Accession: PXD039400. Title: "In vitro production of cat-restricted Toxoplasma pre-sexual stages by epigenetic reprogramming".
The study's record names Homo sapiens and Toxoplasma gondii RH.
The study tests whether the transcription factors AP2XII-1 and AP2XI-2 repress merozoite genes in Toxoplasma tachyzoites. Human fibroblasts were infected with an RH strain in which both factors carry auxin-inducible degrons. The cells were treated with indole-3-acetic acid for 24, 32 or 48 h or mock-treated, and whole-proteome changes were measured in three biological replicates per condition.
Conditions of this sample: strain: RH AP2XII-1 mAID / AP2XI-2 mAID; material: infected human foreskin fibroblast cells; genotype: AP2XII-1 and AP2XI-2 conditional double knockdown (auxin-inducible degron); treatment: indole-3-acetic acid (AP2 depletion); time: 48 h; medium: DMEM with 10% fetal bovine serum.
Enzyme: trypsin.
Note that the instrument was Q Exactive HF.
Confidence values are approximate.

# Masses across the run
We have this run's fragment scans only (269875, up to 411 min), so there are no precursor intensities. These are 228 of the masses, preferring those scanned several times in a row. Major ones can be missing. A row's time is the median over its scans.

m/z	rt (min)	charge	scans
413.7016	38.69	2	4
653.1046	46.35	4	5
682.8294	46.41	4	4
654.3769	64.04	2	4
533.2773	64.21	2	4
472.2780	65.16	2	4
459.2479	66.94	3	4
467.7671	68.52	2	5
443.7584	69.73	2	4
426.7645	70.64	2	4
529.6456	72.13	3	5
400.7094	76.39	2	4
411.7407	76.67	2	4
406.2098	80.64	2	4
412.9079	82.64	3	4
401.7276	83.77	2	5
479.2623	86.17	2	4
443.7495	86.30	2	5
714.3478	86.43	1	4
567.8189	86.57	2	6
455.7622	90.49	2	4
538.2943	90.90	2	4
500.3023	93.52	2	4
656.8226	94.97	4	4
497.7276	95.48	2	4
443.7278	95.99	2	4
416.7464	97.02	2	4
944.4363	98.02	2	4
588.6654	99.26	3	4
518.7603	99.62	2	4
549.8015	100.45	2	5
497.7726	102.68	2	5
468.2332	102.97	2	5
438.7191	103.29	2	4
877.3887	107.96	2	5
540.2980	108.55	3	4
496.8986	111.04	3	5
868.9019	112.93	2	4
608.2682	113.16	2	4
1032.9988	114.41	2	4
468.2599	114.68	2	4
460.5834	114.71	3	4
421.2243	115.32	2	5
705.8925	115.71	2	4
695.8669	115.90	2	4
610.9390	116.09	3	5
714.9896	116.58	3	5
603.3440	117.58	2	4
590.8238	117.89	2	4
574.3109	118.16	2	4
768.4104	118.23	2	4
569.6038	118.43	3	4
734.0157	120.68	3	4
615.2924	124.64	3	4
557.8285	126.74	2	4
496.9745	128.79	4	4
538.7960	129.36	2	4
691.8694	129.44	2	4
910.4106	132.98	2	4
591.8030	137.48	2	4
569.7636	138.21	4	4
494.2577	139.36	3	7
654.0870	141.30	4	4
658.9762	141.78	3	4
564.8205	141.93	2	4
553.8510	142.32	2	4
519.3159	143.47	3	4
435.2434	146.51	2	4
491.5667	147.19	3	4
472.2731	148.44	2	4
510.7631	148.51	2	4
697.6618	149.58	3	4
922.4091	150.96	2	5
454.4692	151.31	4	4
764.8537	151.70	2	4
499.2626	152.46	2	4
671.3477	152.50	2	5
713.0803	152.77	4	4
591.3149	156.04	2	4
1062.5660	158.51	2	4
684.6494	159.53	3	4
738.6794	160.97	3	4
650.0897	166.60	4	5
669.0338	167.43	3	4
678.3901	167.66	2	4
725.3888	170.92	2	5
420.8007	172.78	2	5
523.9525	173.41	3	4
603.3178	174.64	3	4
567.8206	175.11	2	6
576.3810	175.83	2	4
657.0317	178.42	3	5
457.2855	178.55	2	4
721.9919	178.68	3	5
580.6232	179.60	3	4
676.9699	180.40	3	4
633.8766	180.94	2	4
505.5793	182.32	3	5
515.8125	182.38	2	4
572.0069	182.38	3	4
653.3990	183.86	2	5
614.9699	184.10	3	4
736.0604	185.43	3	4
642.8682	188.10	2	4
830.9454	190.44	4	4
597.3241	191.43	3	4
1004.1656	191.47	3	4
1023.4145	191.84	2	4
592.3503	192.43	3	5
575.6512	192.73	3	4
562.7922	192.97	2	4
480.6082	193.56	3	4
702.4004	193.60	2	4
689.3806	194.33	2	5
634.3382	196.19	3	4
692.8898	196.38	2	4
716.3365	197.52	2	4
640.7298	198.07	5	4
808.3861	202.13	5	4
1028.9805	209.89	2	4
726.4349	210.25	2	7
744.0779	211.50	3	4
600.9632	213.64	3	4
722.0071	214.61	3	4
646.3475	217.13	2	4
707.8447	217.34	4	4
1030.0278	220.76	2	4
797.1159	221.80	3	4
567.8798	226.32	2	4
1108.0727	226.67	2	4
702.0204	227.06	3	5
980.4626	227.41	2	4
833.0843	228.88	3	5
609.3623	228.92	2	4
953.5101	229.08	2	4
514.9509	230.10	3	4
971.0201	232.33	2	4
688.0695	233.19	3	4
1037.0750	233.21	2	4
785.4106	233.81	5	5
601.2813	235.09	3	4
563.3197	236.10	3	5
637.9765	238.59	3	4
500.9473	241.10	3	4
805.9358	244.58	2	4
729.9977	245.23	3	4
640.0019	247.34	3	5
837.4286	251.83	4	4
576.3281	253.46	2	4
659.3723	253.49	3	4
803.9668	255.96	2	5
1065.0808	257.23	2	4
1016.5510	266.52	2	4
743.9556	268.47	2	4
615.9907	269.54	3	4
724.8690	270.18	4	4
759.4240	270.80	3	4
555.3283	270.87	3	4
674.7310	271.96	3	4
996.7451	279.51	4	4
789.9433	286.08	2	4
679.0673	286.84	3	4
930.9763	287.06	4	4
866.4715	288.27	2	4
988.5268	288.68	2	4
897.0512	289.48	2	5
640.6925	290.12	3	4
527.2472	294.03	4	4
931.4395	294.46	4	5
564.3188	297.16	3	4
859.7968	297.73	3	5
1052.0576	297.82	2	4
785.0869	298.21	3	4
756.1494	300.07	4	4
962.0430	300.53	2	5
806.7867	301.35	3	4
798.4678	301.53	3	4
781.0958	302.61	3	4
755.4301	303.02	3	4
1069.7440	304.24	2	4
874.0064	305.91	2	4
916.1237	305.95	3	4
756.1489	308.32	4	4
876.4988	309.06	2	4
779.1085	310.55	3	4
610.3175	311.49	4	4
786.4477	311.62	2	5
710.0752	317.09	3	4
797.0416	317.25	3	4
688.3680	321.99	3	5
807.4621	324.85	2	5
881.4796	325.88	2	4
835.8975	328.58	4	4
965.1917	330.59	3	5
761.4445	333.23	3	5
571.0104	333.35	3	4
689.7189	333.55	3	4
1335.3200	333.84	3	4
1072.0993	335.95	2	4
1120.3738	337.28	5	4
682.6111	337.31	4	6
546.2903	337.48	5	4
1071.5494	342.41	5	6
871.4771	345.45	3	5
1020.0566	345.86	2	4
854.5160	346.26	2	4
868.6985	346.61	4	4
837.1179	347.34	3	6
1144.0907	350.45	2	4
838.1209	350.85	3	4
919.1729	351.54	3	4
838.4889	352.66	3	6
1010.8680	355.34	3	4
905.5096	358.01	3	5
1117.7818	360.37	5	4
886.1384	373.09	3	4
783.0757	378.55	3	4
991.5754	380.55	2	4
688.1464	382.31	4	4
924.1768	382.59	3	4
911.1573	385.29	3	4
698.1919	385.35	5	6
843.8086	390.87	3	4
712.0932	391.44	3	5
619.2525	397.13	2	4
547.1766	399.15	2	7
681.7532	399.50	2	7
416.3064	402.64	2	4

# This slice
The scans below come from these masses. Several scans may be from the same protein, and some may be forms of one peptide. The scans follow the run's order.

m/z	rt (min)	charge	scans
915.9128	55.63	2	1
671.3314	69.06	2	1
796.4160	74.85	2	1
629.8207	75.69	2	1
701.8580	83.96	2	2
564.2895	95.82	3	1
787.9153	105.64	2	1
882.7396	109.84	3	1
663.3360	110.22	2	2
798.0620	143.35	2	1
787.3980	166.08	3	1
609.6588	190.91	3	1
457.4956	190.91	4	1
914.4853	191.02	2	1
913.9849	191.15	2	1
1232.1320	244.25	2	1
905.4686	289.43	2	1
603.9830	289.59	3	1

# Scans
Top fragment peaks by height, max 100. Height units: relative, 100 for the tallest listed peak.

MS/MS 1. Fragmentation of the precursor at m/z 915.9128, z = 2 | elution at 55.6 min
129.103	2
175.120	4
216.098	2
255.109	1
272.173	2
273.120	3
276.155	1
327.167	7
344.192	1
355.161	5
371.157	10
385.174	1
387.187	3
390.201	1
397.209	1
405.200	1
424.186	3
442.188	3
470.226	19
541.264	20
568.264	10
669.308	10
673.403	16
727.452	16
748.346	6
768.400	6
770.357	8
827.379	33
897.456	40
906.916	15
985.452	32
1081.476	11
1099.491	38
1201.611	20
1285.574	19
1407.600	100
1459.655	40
Peaks accounted for: {"276.155": "y2", "405.200": "y3", "568.264": "y4", "669.308": "y5", "770.357": "y6", "827.379": "y7", "985.452": "y9", "1099.491": "y10", "1285.574": "y11", "1459.655": "y13", "216.098": "b2", "273.120": "b3", "129.103": "y1-H2O", "387.187": "y3-H2O", "1081.476": "y10-H2O", "255.109": "b3-H2O", "355.161": "b4-NH3", "442.188": "b5-NH3", "906.916": "precursor-H2O++"}
Sequence: QSGVSSWNSAGTTYEEK
Match confidence: 0.99

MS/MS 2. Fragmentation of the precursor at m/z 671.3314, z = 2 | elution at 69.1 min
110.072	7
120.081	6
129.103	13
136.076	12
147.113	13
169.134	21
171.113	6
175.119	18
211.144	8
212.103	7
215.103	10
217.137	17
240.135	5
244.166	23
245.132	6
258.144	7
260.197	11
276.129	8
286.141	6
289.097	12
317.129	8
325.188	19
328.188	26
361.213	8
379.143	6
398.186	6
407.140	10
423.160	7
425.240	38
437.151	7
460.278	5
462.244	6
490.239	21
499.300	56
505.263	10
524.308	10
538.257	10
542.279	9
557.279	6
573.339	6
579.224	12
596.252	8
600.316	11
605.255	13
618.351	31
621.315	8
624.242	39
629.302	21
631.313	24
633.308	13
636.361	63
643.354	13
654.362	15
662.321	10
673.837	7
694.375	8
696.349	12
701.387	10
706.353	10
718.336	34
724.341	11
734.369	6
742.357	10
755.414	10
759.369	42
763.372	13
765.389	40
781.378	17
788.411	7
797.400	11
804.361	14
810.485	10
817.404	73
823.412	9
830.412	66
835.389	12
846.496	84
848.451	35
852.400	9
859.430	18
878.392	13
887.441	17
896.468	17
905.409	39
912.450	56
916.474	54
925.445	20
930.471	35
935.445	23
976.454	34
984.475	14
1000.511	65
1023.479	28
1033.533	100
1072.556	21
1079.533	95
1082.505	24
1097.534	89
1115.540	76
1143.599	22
Peaks accounted for: {"147.113": "y1", "260.197": "y2", "618.351": "y5", "765.389": "y6", "912.450": "y7", "1097.534": "y9", "245.132": "b2", "129.103": "y1-H2O", "701.387": "y6-CH4SO", "848.451": "y7-CH4SO", "1023.479": "y8-NH3", "1033.533": "y9-CH4SO", "1079.533": "y9-H2O", "217.137": "a2", "662.321": "precursor-H2O++", "120.081": "imm. F"}
Sequence: LMGQFM[+15.9949]QTEIK
Match confidence: 0.99

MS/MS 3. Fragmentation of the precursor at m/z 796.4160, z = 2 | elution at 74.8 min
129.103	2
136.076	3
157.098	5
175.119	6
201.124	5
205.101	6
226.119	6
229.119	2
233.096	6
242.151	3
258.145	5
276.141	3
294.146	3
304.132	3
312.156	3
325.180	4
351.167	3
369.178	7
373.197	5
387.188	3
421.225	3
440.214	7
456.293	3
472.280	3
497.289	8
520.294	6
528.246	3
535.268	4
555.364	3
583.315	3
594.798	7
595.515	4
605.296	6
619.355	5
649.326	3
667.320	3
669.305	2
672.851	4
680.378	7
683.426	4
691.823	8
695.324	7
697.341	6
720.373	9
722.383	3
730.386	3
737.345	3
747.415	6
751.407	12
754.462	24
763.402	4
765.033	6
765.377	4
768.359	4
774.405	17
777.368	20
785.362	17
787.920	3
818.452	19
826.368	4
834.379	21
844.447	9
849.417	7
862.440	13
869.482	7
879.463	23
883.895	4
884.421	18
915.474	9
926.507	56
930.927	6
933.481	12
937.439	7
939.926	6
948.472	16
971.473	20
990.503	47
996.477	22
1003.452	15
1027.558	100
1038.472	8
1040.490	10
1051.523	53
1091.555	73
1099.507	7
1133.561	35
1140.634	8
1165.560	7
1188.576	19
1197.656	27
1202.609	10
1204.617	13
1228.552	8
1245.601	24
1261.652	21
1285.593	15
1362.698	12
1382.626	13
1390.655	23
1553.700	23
Peaks accounted for: {"175.119": "y1", "421.225": "y3", "520.294": "y4", "619.355": "y5", "747.415": "y6", "818.452": "y7", "933.481": "y8", "990.503": "y9", "1091.555": "y10", "1204.617": "y11", "1261.652": "y12", "1362.698": "y13", "229.119": "b2", "387.188": "b4", "456.293": "y4-CH4SO", "555.364": "y5-CH4SO", "730.386": "y6-NH3", "869.482": "y8-CH4SO", "915.474": "y8-H2O", "926.507": "y9-CH4SO", "1027.558": "y10-CH4SO", "1140.634": "y11-CH4SO", "1197.656": "y12-CH4SO", "672.851": "y13-H2O++", "722.383": "y14-H2O++", "312.156": "b3-H2O", "369.178": "b4-H2O", "583.315": "b6-H2O", "201.124": "a2", "258.145": "int VTG"}
Sequence: EVTGLTGDAQVVVM[+15.9949]R as its M+1 isotope
Match confidence: 0.99

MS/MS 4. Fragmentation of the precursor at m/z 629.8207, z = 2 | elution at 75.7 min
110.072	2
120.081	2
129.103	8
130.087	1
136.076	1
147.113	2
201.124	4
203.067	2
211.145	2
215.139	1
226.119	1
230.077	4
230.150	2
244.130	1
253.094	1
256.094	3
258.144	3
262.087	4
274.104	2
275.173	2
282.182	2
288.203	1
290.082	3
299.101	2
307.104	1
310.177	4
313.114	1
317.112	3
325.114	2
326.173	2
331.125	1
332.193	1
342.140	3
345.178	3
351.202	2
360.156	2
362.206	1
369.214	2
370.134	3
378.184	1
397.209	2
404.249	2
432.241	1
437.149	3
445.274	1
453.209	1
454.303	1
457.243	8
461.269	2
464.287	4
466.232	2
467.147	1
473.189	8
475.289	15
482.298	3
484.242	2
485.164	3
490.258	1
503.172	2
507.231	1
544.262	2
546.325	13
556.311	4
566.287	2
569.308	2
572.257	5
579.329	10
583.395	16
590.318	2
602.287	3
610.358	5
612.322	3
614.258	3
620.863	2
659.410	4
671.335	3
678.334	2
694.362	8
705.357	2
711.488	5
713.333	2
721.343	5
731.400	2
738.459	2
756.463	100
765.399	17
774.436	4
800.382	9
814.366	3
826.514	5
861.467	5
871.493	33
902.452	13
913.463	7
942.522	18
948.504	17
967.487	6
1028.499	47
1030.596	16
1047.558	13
Peaks accounted for: {"147.113": "y1", "275.173": "y2", "475.289": "y4", "546.325": "y5", "659.410": "y6", "756.463": "y7", "871.493": "y8", "942.522": "y9", "230.077": "b3", "317.112": "b4", "503.172": "b6", "129.103": "y1-H2O", "130.087": "y1-NH3", "258.144": "y2-NH3", "738.459": "y7-H2O", "299.101": "b4-H2O", "370.134": "b5-H2O", "485.164": "b6-H2O", "256.094": "int DSA-H2O", "274.104": "int DSA", "282.182": "int PLA", "326.173": "int DPL", "331.125": "int GDSA", "369.214": "int PLAS", "397.209": "int ADPL", "482.298": "int PLASL", "610.358": "int PLASLQ"}
Sequence: GGDSADPLASLQK
Match confidence: 0.98

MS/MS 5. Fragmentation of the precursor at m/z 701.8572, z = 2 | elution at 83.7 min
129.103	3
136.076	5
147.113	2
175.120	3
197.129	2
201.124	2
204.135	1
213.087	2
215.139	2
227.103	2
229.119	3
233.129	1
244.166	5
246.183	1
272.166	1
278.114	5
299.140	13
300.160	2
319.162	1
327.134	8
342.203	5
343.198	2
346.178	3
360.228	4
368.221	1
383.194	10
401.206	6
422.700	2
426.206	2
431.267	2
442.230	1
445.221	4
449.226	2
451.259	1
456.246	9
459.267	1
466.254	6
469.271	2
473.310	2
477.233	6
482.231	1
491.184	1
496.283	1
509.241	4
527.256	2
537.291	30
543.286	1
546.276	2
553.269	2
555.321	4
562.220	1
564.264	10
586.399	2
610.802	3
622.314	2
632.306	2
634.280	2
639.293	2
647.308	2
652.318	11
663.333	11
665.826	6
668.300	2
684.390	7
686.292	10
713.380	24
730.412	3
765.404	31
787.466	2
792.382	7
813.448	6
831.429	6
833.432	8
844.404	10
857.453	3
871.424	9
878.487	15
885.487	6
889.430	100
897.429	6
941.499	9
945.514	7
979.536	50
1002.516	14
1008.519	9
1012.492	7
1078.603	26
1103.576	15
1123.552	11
Peaks accounted for: {"147.113": "y1", "204.135": "y2", "319.162": "y3", "477.233": "y5", "564.264": "y6", "663.333": "y7", "792.382": "y8", "889.430": "y9", "445.221": "y9++", "1002.516": "y10", "1103.576": "y11", "300.160": "b3", "401.206": "b4", "129.103": "y1-H2O", "871.424": "y9-H2O", "543.286": "y11-H2O++", "383.194": "b4-H2O", "496.283": "b5-H2O", "272.166": "a3"}
Sequence: GEITLPEVSSADGK
Match confidence: 0.99

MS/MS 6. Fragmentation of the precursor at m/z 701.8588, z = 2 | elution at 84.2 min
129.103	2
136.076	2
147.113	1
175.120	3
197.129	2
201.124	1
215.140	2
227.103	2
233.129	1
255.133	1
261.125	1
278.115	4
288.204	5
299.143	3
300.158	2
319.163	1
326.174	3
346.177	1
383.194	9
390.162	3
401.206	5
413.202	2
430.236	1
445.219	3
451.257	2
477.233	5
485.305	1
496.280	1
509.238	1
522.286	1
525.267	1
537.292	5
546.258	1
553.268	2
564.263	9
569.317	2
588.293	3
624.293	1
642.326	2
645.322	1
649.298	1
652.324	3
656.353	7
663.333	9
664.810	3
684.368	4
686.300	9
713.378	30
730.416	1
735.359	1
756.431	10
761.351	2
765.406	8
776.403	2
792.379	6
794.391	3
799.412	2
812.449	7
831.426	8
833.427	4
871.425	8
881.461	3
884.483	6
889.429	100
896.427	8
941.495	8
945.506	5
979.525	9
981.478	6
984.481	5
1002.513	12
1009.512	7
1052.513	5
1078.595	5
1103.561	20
The same precursor as scan 5. The peaks in common include that scan's y5, y6, y7, y8, y9, y9++, y10 and y11.
Peaks accounted for: {"147.113": "y1", "319.163": "y3", "477.233": "y5", "564.263": "y6", "663.333": "y7", "792.379": "y8", "889.429": "y9", "445.219": "y9++", "1002.513": "y10", "1103.561": "y11", "300.158": "b3", "401.206": "b4", "129.103": "y1-H2O", "546.258": "y6-H2O", "645.322": "y7-H2O", "871.425": "y9-H2O", "383.194": "b4-H2O", "496.280": "b5-H2O", "197.129": "int IT-H2O", "215.140": "int IT", "227.103": "int PE", "326.174": "int PEV", "413.202": "int PEVS"}
Sequence: GEITLPEVSSADGK
Match confidence: 0.99

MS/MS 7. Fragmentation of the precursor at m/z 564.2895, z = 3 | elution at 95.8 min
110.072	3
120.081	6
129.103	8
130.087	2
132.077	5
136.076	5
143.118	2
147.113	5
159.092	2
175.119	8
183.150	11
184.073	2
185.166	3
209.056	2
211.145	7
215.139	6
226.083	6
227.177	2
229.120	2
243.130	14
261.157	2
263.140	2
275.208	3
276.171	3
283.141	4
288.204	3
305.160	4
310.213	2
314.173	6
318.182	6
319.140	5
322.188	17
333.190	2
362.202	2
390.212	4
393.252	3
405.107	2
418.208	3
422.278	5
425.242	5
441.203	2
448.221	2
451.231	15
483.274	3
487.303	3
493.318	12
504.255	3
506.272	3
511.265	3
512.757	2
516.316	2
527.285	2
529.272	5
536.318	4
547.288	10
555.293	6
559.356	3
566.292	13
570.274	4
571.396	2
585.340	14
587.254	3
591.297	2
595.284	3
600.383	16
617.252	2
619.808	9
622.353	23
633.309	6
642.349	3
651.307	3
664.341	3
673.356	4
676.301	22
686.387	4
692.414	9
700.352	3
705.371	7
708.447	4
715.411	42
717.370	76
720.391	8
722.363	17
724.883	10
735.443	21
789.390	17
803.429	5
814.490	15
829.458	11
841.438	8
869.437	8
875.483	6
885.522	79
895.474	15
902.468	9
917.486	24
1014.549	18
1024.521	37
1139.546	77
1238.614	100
Peaks accounted for: {"147.113": "y1", "275.208": "y2", "422.278": "y3", "493.318": "y4", "622.353": "y5", "735.443": "y6", "895.474": "y7", "1024.521": "y8", "512.757": "y8++", "1139.546": "y9", "570.274": "y9++", "1238.614": "y10", "619.808": "y10++", "724.883": "y12++", "129.103": "y1-H2O", "130.087": "y1-NH3", "504.255": "y8-NH3++", "226.083": "b2-NH3", "310.213": "int PIV", "405.107": "int DEC[+57.0215]", "425.242": "int PIVD", "120.081": "imm. F"}
Sequence: NQPIVDEC[+57.0215]IEAFKK
Match confidence: 0.99
Likely co-fragmented peptide: LEAVDIQAIR (2+, m/z 564.33): y1 175.119, y2 288.204, b3 314.173, y4 487.303, y5 600.383, y6 715.411, y8 885.522

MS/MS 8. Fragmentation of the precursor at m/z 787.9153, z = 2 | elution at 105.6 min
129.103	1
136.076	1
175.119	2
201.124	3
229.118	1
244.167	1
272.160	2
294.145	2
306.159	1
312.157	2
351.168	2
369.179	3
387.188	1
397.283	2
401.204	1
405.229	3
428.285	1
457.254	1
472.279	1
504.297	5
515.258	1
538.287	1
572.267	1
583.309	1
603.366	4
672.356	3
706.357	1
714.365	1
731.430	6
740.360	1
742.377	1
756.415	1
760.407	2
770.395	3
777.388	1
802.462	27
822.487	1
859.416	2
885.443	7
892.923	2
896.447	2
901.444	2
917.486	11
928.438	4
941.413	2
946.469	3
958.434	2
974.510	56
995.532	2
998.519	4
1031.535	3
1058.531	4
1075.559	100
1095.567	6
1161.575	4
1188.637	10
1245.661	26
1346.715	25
Peaks accounted for: {"175.119": "y1", "306.159": "y2", "405.229": "y3", "504.297": "y4", "603.366": "y5", "731.430": "y6", "802.462": "y7", "917.486": "y8", "974.510": "y9", "1075.559": "y10", "538.287": "y10++", "1188.637": "y11", "1245.661": "y12", "1346.715": "y13", "229.118": "b2", "387.188": "b4", "1058.531": "y10-NH3", "312.157": "b3-H2O", "369.179": "b4-H2O", "583.309": "b6-H2O", "201.124": "a2", "272.160": "int TGL"}
Sequence: EVTGLTGDAQVVVMR
Match confidence: 0.99

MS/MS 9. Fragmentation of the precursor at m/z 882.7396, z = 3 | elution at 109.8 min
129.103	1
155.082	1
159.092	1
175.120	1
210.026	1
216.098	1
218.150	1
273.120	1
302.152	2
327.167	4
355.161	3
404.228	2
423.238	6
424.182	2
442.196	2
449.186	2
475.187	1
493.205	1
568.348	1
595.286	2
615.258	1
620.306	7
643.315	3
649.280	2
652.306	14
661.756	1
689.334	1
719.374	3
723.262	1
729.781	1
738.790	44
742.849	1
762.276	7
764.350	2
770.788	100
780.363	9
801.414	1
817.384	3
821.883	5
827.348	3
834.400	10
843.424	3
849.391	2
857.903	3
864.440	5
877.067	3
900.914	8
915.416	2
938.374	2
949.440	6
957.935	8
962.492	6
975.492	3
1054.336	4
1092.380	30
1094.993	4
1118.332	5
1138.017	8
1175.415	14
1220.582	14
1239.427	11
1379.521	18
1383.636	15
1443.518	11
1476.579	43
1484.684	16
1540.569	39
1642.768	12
Against scan 1, this peptide measures about 815.39 Da heavier. The peaks in common include that scan's b2 and b3. Shifted by that mass: scan 1's y3 to 1220.582 (y10 here), y4 to 1383.636 (y11 here), y5 to 1484.684 (y12 here), y7 to 1642.768 (y14 here).
Peaks accounted for: {"218.150": "y2", "404.228": "y3", "620.306": "y5", "719.374": "y6", "834.400": "y7", "962.492": "y8", "1220.582": "y10", "1383.636": "y11", "1484.684": "y12", "742.849": "y12++", "1642.768": "y14", "821.883": "y14++", "900.914": "y16++", "957.935": "y17++", "1138.017": "y20++", "216.098": "b2", "273.120": "b3", "129.103": "y1-H2O", "817.384": "y7-NH3", "355.161": "b4-NH3", "442.196": "b5-NH3", "877.067": "precursor-NH3+++", "159.092": "imm. W"}
Sequence: QSGVSSWNSAGTTYEEKDVSEWAK
Match confidence: 0.99

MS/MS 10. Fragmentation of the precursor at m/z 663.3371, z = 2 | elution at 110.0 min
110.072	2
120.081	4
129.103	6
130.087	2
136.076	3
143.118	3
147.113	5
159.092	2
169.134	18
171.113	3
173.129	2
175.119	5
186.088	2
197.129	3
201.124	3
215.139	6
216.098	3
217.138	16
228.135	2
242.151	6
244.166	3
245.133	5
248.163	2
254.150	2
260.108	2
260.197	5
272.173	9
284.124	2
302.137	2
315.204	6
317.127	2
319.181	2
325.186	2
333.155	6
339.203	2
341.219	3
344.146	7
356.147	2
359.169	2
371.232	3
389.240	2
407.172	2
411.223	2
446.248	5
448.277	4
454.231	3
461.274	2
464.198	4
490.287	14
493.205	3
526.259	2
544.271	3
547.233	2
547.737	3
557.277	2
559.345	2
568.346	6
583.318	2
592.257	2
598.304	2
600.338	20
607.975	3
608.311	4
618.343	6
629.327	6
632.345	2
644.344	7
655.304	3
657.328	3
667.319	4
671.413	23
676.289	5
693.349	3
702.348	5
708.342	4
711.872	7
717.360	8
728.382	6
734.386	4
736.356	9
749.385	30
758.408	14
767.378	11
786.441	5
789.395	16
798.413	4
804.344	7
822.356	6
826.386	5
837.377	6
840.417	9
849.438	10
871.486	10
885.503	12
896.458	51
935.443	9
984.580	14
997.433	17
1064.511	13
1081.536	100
Relative to scan 2, this peptide measures about 15.99 Da lighter. Shared peaks include scan 2's b2, y1, y2 and y5. Moved by the same mass: scan 2's y6 to 749.385, y7 to 896.458, y9 to 1081.536.
Peaks accounted for: {"147.113": "y1", "260.197": "y2", "389.240": "y3", "490.287": "y4", "618.343": "y5", "749.385": "y6", "896.458": "y7", "1081.536": "y9", "245.133": "b2", "129.103": "y1-H2O", "130.087": "y1-NH3", "371.232": "y3-H2O", "600.338": "y5-H2O", "1064.511": "y9-NH3", "217.138": "a2", "317.127": "int MGQ", "333.155": "int GQF", "407.172": "int QFM", "464.198": "int MGQF", "120.081": "imm. F"}
Sequence: LMGQFMQTEIK
Match confidence: 0.99

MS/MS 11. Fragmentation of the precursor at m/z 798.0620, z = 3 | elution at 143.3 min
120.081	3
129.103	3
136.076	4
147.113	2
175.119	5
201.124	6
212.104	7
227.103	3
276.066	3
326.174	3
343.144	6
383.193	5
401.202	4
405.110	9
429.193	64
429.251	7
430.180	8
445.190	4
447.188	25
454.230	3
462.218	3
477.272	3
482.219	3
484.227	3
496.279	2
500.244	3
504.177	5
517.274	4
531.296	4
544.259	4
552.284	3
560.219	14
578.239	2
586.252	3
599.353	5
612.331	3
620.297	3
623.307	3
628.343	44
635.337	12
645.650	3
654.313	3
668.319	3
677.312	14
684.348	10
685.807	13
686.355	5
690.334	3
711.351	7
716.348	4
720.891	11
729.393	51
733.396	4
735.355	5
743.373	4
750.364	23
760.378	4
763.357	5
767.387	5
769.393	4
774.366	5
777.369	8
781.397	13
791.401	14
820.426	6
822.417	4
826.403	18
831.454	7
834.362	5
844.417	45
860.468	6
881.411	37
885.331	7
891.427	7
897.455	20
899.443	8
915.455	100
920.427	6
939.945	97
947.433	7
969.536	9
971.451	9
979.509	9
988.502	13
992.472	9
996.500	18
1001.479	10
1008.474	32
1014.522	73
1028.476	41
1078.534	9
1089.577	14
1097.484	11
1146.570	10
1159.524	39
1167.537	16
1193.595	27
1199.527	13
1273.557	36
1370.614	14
Peaks accounted for: {"175.119": "y1", "822.417": "y7", "1008.474": "y9", "1193.595": "y11", "690.334": "y13++", "777.369": "y15++", "891.427": "y17++", "939.945": "y18++", "996.500": "y19++", "401.202": "b4", "383.193": "b4-H2O", "496.279": "b5-H2O", "684.348": "b14-NH3++"}
Sequence: GEITLPEVSSADGKGEAW[+31.9898]LTGSR
Match confidence: 0.35

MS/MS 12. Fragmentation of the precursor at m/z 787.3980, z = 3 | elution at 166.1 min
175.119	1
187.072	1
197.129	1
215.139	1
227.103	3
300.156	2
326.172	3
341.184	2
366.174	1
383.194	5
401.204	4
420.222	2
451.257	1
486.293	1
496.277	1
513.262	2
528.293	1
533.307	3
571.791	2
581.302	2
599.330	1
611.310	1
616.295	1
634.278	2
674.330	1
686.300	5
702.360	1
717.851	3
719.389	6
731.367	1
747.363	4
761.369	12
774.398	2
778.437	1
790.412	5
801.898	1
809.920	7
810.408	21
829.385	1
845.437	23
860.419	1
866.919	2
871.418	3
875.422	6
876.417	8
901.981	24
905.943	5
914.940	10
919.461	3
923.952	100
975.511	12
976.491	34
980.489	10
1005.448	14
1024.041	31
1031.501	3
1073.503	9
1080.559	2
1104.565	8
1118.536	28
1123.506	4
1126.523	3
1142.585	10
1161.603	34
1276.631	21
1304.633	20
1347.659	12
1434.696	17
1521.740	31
Relative to scan 6, the neutral mass is about 957.47 Da heavier. Recurring here: that scan's b3 and b4. Shifted by that mass, divided by the ion's charge: scan 6's y1 to 1104.565 (y10 here), y3 to 1276.631 (y12 here), y5 to 1434.696 (y14 here), y6 to 1521.740 (y15 here), y9++ to 923.952 (y18++ here).
Peaks accounted for: {"175.119": "y1", "420.222": "y4", "533.307": "y5", "719.389": "y6", "790.412": "y7", "919.461": "y8", "976.491": "y9", "1104.565": "y10", "1161.603": "y11", "581.302": "y11++", "1276.631": "y12", "1347.659": "y13", "674.330": "y13++", "1434.696": "y14", "717.851": "y14++", "1521.740": "y15", "761.369": "y15++", "875.422": "y17++", "923.952": "y18++", "980.489": "y19++", "187.072": "b2", "300.156": "b3", "401.204": "b4", "702.360": "y6-NH3", "801.898": "y16-H2O++", "866.919": "y17-NH3++", "914.940": "y18-H2O++", "383.194": "b4-H2O", "496.277": "b5-H2O", "905.943": "b18-NH3++", "197.129": "int IT-H2O", "215.139": "int IT", "227.103": "int PE", "326.172": "int PEV"}
Sequence: GEITLPEVSSADGKGEAWLTGSR
Match confidence: 0.99

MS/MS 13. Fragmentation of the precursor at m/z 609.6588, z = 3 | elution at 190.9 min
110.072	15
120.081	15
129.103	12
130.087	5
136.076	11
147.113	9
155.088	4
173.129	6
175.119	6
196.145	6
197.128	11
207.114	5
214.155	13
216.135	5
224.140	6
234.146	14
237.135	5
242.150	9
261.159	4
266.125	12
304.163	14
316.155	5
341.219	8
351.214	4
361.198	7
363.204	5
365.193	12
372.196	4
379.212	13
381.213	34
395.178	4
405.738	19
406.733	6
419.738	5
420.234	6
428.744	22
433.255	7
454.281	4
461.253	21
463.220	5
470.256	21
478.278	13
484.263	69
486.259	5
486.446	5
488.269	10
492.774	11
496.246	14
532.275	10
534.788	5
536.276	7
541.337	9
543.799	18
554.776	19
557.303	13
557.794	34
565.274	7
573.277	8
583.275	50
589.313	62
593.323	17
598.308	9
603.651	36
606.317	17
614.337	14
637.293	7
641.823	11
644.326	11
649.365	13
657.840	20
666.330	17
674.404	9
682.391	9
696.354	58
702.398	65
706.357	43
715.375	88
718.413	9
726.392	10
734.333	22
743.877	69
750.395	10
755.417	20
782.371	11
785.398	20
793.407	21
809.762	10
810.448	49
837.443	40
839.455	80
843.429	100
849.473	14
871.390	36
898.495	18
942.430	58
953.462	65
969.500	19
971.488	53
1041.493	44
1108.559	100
Peaks accounted for: {"147.113": "y1", "234.146": "y2", "381.213": "y3", "496.246": "y4", "583.275": "y5", "696.354": "y6", "843.429": "y7", "971.488": "y8", "554.776": "y9++", "743.877": "y12++", "793.407": "y13++", "242.150": "b2", "341.219": "b3", "478.278": "b4", "428.744": "b7++", "492.774": "b8++", "129.103": "y1-H2O", "130.087": "y1-NH3", "216.135": "y2-H2O", "363.204": "y3-H2O", "224.140": "b2-H2O", "461.253": "b4-NH3", "589.313": "b5-NH3", "702.398": "b6-NH3", "839.455": "b7-NH3", "419.738": "b7-H2O++", "420.234": "b7-NH3++", "484.263": "b8-NH3++", "557.303": "b9-H2O++", "557.794": "b9-NH3++", "614.337": "b10-NH3++", "214.155": "a2", "603.651": "precursor-H2O+++", "237.135": "int VH", "261.159": "int FL", "266.125": "int HQ", "365.193": "int VHQ", "379.212": "int HQI", "463.220": "int FLSD", "110.072": "imm. H", "120.081": "imm. F"}
Sequence: QLVHQIHQFLSDFSK
Match confidence: 0.99

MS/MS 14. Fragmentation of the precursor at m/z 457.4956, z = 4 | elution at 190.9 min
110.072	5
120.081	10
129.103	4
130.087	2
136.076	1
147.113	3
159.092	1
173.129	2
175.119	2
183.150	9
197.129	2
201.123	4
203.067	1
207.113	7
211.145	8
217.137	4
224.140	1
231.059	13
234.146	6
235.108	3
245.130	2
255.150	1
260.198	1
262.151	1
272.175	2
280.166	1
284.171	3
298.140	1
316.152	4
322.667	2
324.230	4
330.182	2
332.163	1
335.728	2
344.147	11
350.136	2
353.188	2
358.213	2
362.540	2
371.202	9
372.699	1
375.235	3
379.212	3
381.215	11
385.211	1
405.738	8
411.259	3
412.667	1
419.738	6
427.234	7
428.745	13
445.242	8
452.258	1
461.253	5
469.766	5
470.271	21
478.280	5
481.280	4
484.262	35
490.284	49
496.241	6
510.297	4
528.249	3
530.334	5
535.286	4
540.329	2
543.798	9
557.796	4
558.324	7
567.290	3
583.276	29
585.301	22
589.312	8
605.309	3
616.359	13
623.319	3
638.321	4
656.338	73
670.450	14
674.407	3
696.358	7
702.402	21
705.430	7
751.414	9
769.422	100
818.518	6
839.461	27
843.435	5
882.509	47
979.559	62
The same neutral mass as scan 13, at another charge and at about the same time. Recurring here: scan 13's b7++, y1, y2, y3, y4, y5, y6 and y7.
Peaks accounted for: {"147.113": "y1", "234.146": "y2", "381.215": "y3", "496.241": "y4", "583.276": "y5", "696.358": "y6", "843.435": "y7", "478.280": "b4", "428.745": "b7++", "129.103": "y1-H2O", "130.087": "y1-NH3", "224.140": "b2-H2O", "461.253": "b4-NH3", "589.312": "b5-NH3", "702.402": "b6-NH3", "839.461": "b7-NH3", "419.738": "b7-H2O++", "484.262": "b8-NH3++", "557.796": "b9-NH3++", "298.140": "int LSD-H2O", "316.152": "int LSD", "350.136": "int SDF", "379.212": "int HQI", "110.072": "imm. H", "120.081": "imm. F"}
Sequence: QLVHQIHQFLSDFSK
Match confidence: 0.99

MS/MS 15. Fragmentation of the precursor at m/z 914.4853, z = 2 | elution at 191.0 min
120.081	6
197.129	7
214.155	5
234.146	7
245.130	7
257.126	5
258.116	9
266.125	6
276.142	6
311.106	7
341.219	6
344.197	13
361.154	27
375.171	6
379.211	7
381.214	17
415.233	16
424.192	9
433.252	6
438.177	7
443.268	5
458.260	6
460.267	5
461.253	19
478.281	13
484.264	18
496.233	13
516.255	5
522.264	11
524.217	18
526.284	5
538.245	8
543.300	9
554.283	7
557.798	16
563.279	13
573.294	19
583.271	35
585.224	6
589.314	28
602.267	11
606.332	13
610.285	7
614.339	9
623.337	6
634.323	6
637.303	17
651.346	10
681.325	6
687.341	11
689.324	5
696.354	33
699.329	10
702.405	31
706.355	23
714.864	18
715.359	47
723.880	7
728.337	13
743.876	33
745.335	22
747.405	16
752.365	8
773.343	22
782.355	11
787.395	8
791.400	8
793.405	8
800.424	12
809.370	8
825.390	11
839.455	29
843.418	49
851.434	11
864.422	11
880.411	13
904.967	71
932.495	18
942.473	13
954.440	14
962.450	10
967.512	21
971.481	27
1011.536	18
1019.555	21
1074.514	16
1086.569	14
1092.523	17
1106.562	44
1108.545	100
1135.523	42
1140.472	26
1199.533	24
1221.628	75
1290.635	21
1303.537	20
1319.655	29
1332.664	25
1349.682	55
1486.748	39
Peaks accounted for: {"234.146": "y2", "381.214": "y3", "496.233": "y4", "583.271": "y5", "696.354": "y6", "843.418": "y7", "971.481": "y8", "1108.545": "y9", "1221.628": "y10", "1349.682": "y11", "1486.748": "y12", "743.876": "y12++", "793.405": "y13++", "341.219": "b3", "478.281": "b4", "606.332": "b5", "723.880": "b12++", "954.440": "y8-NH3", "1332.664": "y11-NH3", "460.267": "b4-H2O", "461.253": "b4-NH3", "589.314": "b5-NH3", "702.405": "b6-NH3", "839.455": "b7-NH3", "967.512": "b8-NH3", "484.264": "b8-NH3++", "557.798": "b9-NH3++", "614.339": "b10-NH3++", "714.864": "b12-H2O++", "715.359": "b12-NH3++", "214.155": "a2", "904.967": "precursor-H2O++", "266.125": "int HQ", "379.211": "int HQI", "120.081": "imm. F"}
Sequence: QLVHQIHQFLSDFSK as its M+1 isotope
Match confidence: 0.99

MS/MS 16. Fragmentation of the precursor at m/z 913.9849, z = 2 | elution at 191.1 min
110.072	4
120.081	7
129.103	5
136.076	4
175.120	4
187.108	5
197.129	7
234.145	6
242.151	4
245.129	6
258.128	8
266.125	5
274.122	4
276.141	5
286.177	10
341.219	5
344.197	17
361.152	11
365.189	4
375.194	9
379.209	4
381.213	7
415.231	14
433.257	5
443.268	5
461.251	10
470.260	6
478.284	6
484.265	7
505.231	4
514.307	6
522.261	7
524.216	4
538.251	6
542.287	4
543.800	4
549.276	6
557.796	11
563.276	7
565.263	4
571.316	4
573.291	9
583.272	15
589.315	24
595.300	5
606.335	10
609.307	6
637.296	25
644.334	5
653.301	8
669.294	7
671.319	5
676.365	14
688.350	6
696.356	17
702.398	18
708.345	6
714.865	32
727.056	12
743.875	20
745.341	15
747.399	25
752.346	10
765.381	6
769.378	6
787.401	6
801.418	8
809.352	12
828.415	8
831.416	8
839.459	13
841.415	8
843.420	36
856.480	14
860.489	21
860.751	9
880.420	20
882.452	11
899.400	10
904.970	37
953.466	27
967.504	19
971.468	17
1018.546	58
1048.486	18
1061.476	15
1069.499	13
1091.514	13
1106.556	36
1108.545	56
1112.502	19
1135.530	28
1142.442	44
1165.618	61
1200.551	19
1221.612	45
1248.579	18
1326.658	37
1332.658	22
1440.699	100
Same neutral mass as scan 13, at another charge and at about the same time. Shared peaks include that scan's b4, y2, y3, y5, y6, y7, y8 and y12++.
Peaks accounted for: {"234.145": "y2", "381.213": "y3", "583.272": "y5", "696.356": "y6", "843.420": "y7", "971.468": "y8", "1108.545": "y9", "1221.612": "y10", "743.875": "y12++", "242.151": "b2", "341.219": "b3", "478.284": "b4", "606.335": "b5", "856.480": "b7", "129.103": "y1-H2O", "565.263": "y5-H2O", "953.466": "y8-H2O", "1091.514": "y9-NH3", "1332.658": "y11-NH3", "461.251": "b4-NH3", "589.315": "b5-NH3", "702.398": "b6-NH3", "839.459": "b7-NH3", "967.504": "b8-NH3", "484.265": "b8-NH3++", "557.796": "b9-NH3++", "714.865": "b12-H2O++", "904.970": "precursor-H2O++", "379.209": "int HQI", "110.072": "imm. H", "120.081": "imm. F"}
Sequence: QLVHQIHQFLSDFSK
Match confidence: 0.99
Likely co-fragmented peptide: SVVVNC[+57.0215]FSALALTETGR (2+, m/z 912.47): y1 175.120, b2 187.108, b3 286.177, y5 563.276, y6 676.365, y7 747.399, y10 1018.546, y11 1165.618

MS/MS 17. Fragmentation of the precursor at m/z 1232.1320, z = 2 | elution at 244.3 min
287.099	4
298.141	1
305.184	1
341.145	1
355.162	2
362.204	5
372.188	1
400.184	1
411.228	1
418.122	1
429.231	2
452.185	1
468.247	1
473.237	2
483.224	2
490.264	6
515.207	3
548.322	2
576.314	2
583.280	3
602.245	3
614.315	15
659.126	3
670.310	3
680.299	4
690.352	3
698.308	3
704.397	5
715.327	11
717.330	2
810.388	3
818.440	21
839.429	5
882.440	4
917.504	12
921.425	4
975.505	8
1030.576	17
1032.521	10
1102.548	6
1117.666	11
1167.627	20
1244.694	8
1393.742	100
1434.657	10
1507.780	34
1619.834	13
Peaks accounted for: {"305.184": "y3", "362.204": "y4", "490.264": "y5", "704.397": "y7", "818.440": "y8", "917.504": "y9", "1030.576": "y10", "1167.627": "y11", "1393.742": "y13", "1507.780": "y14", "1032.521": "y19++", "287.099": "b3", "400.184": "b4", "515.207": "b5", "602.245": "b6", "715.327": "b7", "717.330": "b13++", "473.237": "y5-NH3", "698.308": "b7-NH3", "810.388": "b8-H2O", "372.188": "a4", "341.145": "int NPE", "576.314": "int PEHLV"}
Sequence: GNDIDSLLQNPEHLVNTLQGSAK
Match confidence: 0.99

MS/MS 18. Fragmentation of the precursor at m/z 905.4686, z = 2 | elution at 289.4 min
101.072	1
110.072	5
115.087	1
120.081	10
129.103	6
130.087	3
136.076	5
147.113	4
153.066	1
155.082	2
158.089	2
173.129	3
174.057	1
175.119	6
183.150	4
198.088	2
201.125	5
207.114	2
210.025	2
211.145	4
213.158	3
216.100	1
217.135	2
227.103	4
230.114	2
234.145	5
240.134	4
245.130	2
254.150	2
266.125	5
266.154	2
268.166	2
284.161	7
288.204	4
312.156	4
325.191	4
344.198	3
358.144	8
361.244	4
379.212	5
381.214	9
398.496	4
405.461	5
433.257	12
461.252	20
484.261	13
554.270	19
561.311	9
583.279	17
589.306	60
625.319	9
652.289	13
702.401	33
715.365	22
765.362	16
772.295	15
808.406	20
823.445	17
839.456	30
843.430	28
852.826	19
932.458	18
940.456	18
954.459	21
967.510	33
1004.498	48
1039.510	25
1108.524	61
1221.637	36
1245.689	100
Against scan 14, this peptide measures about 17.03 Da lighter. Shared peaks include that scan's y1, y2, y3, y5 and y7. Moved by the same mass: scan 14's b4 to 461.252.
Peaks accounted for: {"147.113": "y1", "234.145": "y2", "381.214": "y3", "583.279": "y5", "843.430": "y7", "1221.637": "y10", "461.252": "b4", "589.306": "b5", "702.401": "b6", "839.456": "b7", "967.510": "b8", "484.261": "b8++", "715.365": "b12++", "129.103": "y1-H2O", "130.087": "y1-NH3", "954.459": "y8-NH3", "207.114": "b2-H2O", "433.257": "a4", "173.129": "int LS-CO", "201.125": "int LS", "213.158": "int LV", "266.125": "int HQ", "379.212": "int HQI", "101.072": "imm. Q", "110.072": "imm. H", "120.081": "imm. F"}
Sequence: [-17.0265]-QLVHQIHQFLSDFSK
Match confidence: 0.99

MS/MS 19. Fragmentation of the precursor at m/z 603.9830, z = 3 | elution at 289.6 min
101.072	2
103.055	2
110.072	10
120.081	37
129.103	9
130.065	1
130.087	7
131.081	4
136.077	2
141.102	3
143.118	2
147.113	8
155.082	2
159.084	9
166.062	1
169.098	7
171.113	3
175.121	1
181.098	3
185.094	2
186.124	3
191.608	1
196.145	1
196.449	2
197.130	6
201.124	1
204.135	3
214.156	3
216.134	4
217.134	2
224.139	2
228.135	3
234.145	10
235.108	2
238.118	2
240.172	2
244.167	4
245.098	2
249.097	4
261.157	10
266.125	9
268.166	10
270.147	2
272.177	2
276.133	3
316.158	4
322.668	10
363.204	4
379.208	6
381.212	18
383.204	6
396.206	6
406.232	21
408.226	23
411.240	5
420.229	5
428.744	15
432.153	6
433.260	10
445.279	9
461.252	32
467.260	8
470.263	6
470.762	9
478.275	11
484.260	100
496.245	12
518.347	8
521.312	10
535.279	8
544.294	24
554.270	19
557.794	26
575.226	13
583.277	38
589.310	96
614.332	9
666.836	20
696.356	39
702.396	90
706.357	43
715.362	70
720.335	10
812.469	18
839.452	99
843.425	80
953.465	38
The same neutral mass as scan 18, at another charge and at about the same time. The peaks in common include that scan's b7, b8++, b12++, y1, y2, y3, y5 and y7.
Peaks accounted for: {"147.113": "y1", "234.145": "y2", "381.212": "y3", "496.245": "y4", "583.277": "y5", "696.356": "y6", "843.425": "y7", "461.252": "b4", "589.310": "b5", "702.396": "b6", "839.452": "b7", "420.229": "b7++", "484.260": "b8++", "557.794": "b9++", "614.332": "b10++", "715.362": "b12++", "129.103": "y1-H2O", "130.087": "y1-NH3", "216.134": "y2-H2O", "363.204": "y3-H2O", "953.465": "y8-H2O", "666.836": "y11-NH3++", "706.357": "b12-H2O++", "197.130": "a2", "201.124": "int LS", "235.108": "int FS", "266.125": "int HQ", "276.133": "int QF", "379.208": "int HQI", "478.275": "int LVHQ", "101.072": "imm. Q", "110.072": "imm. H", "120.081": "imm. F"}
Sequence: [-17.0265]-QLVHQIHQFLSDFSK
Match confidence: 0.99

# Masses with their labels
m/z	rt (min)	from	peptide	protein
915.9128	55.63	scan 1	QSGVSSWNSAGTTYEEK	peptidylprolyl isomerase (A0A7J6JXU9)
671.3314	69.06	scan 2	LMGQFM[+15.9949]QTEIK	peptidylprolyl isomerase (A0A7J6JXU9)
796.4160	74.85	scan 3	EVTGLTGDAQVVVM[+15.9949]R as its M+1 isotope	peptidylprolyl isomerase (A0A7J6JXU9)
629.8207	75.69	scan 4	GGDSADPLASLQK	peptidylprolyl isomerase (A0A7J6JXU9)
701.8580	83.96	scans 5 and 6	GEITLPEVSSADGK	peptidylprolyl isomerase (A0A7J6JXU9)
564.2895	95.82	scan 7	NQPIVDEC[+57.0215]IEAFKK	peptidylprolyl isomerase (A0A7J6JXU9)
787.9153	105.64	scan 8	EVTGLTGDAQVVVMR	peptidylprolyl isomerase (A0A7J6JXU9)
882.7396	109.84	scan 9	QSGVSSWNSAGTTYEEKDVSEWAK	peptidylprolyl isomerase (A0A7J6JXU9)
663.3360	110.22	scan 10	LMGQFMQTEIK	peptidylprolyl isomerase (A0A7J6JXU9)
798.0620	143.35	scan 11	GEITLPEVSSADGKGEAW[+31.9898]LTGSR (only a guess)	peptidylprolyl isomerase (A0A7J6JXU9), if the peptide is right
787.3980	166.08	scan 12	GEITLPEVSSADGKGEAWLTGSR	peptidylprolyl isomerase (A0A7J6JXU9)
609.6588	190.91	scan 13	QLVHQIHQFLSDFSK	peptidylprolyl isomerase (A0A7J6JXU9)
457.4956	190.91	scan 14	QLVHQIHQFLSDFSK	peptidylprolyl isomerase (A0A7J6JXU9)
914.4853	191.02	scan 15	QLVHQIHQFLSDFSK as its M+1 isotope	peptidylprolyl isomerase (A0A7J6JXU9)
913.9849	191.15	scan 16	QLVHQIHQFLSDFSK	peptidylprolyl isomerase (A0A7J6JXU9)
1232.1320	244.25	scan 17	GNDIDSLLQNPEHLVNTLQGSAK	peptidylprolyl isomerase (A0A7J6JXU9)
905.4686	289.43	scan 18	[-17.0265]-QLVHQIHQFLSDFSK	peptidylprolyl isomerase (A0A7J6JXU9)
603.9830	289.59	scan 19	[-17.0265]-QLVHQIHQFLSDFSK	peptidylprolyl isomerase (A0A7J6JXU9)

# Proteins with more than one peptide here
- Scans 1, 2, 3, 4, 5, 6, 7, 8, 9, 10, 12, 13, 14, 15, 16, 17, 18 and 19: 10 peptides of peptidylprolyl isomerase (TGRH88_053210, A0A7J6JXU9, Toxoplasma gondii). These scans cover residues 372-395, 410-456, 459-473, 517-539 and 550-578 of its 580 residues. Scan 11 may belong here too.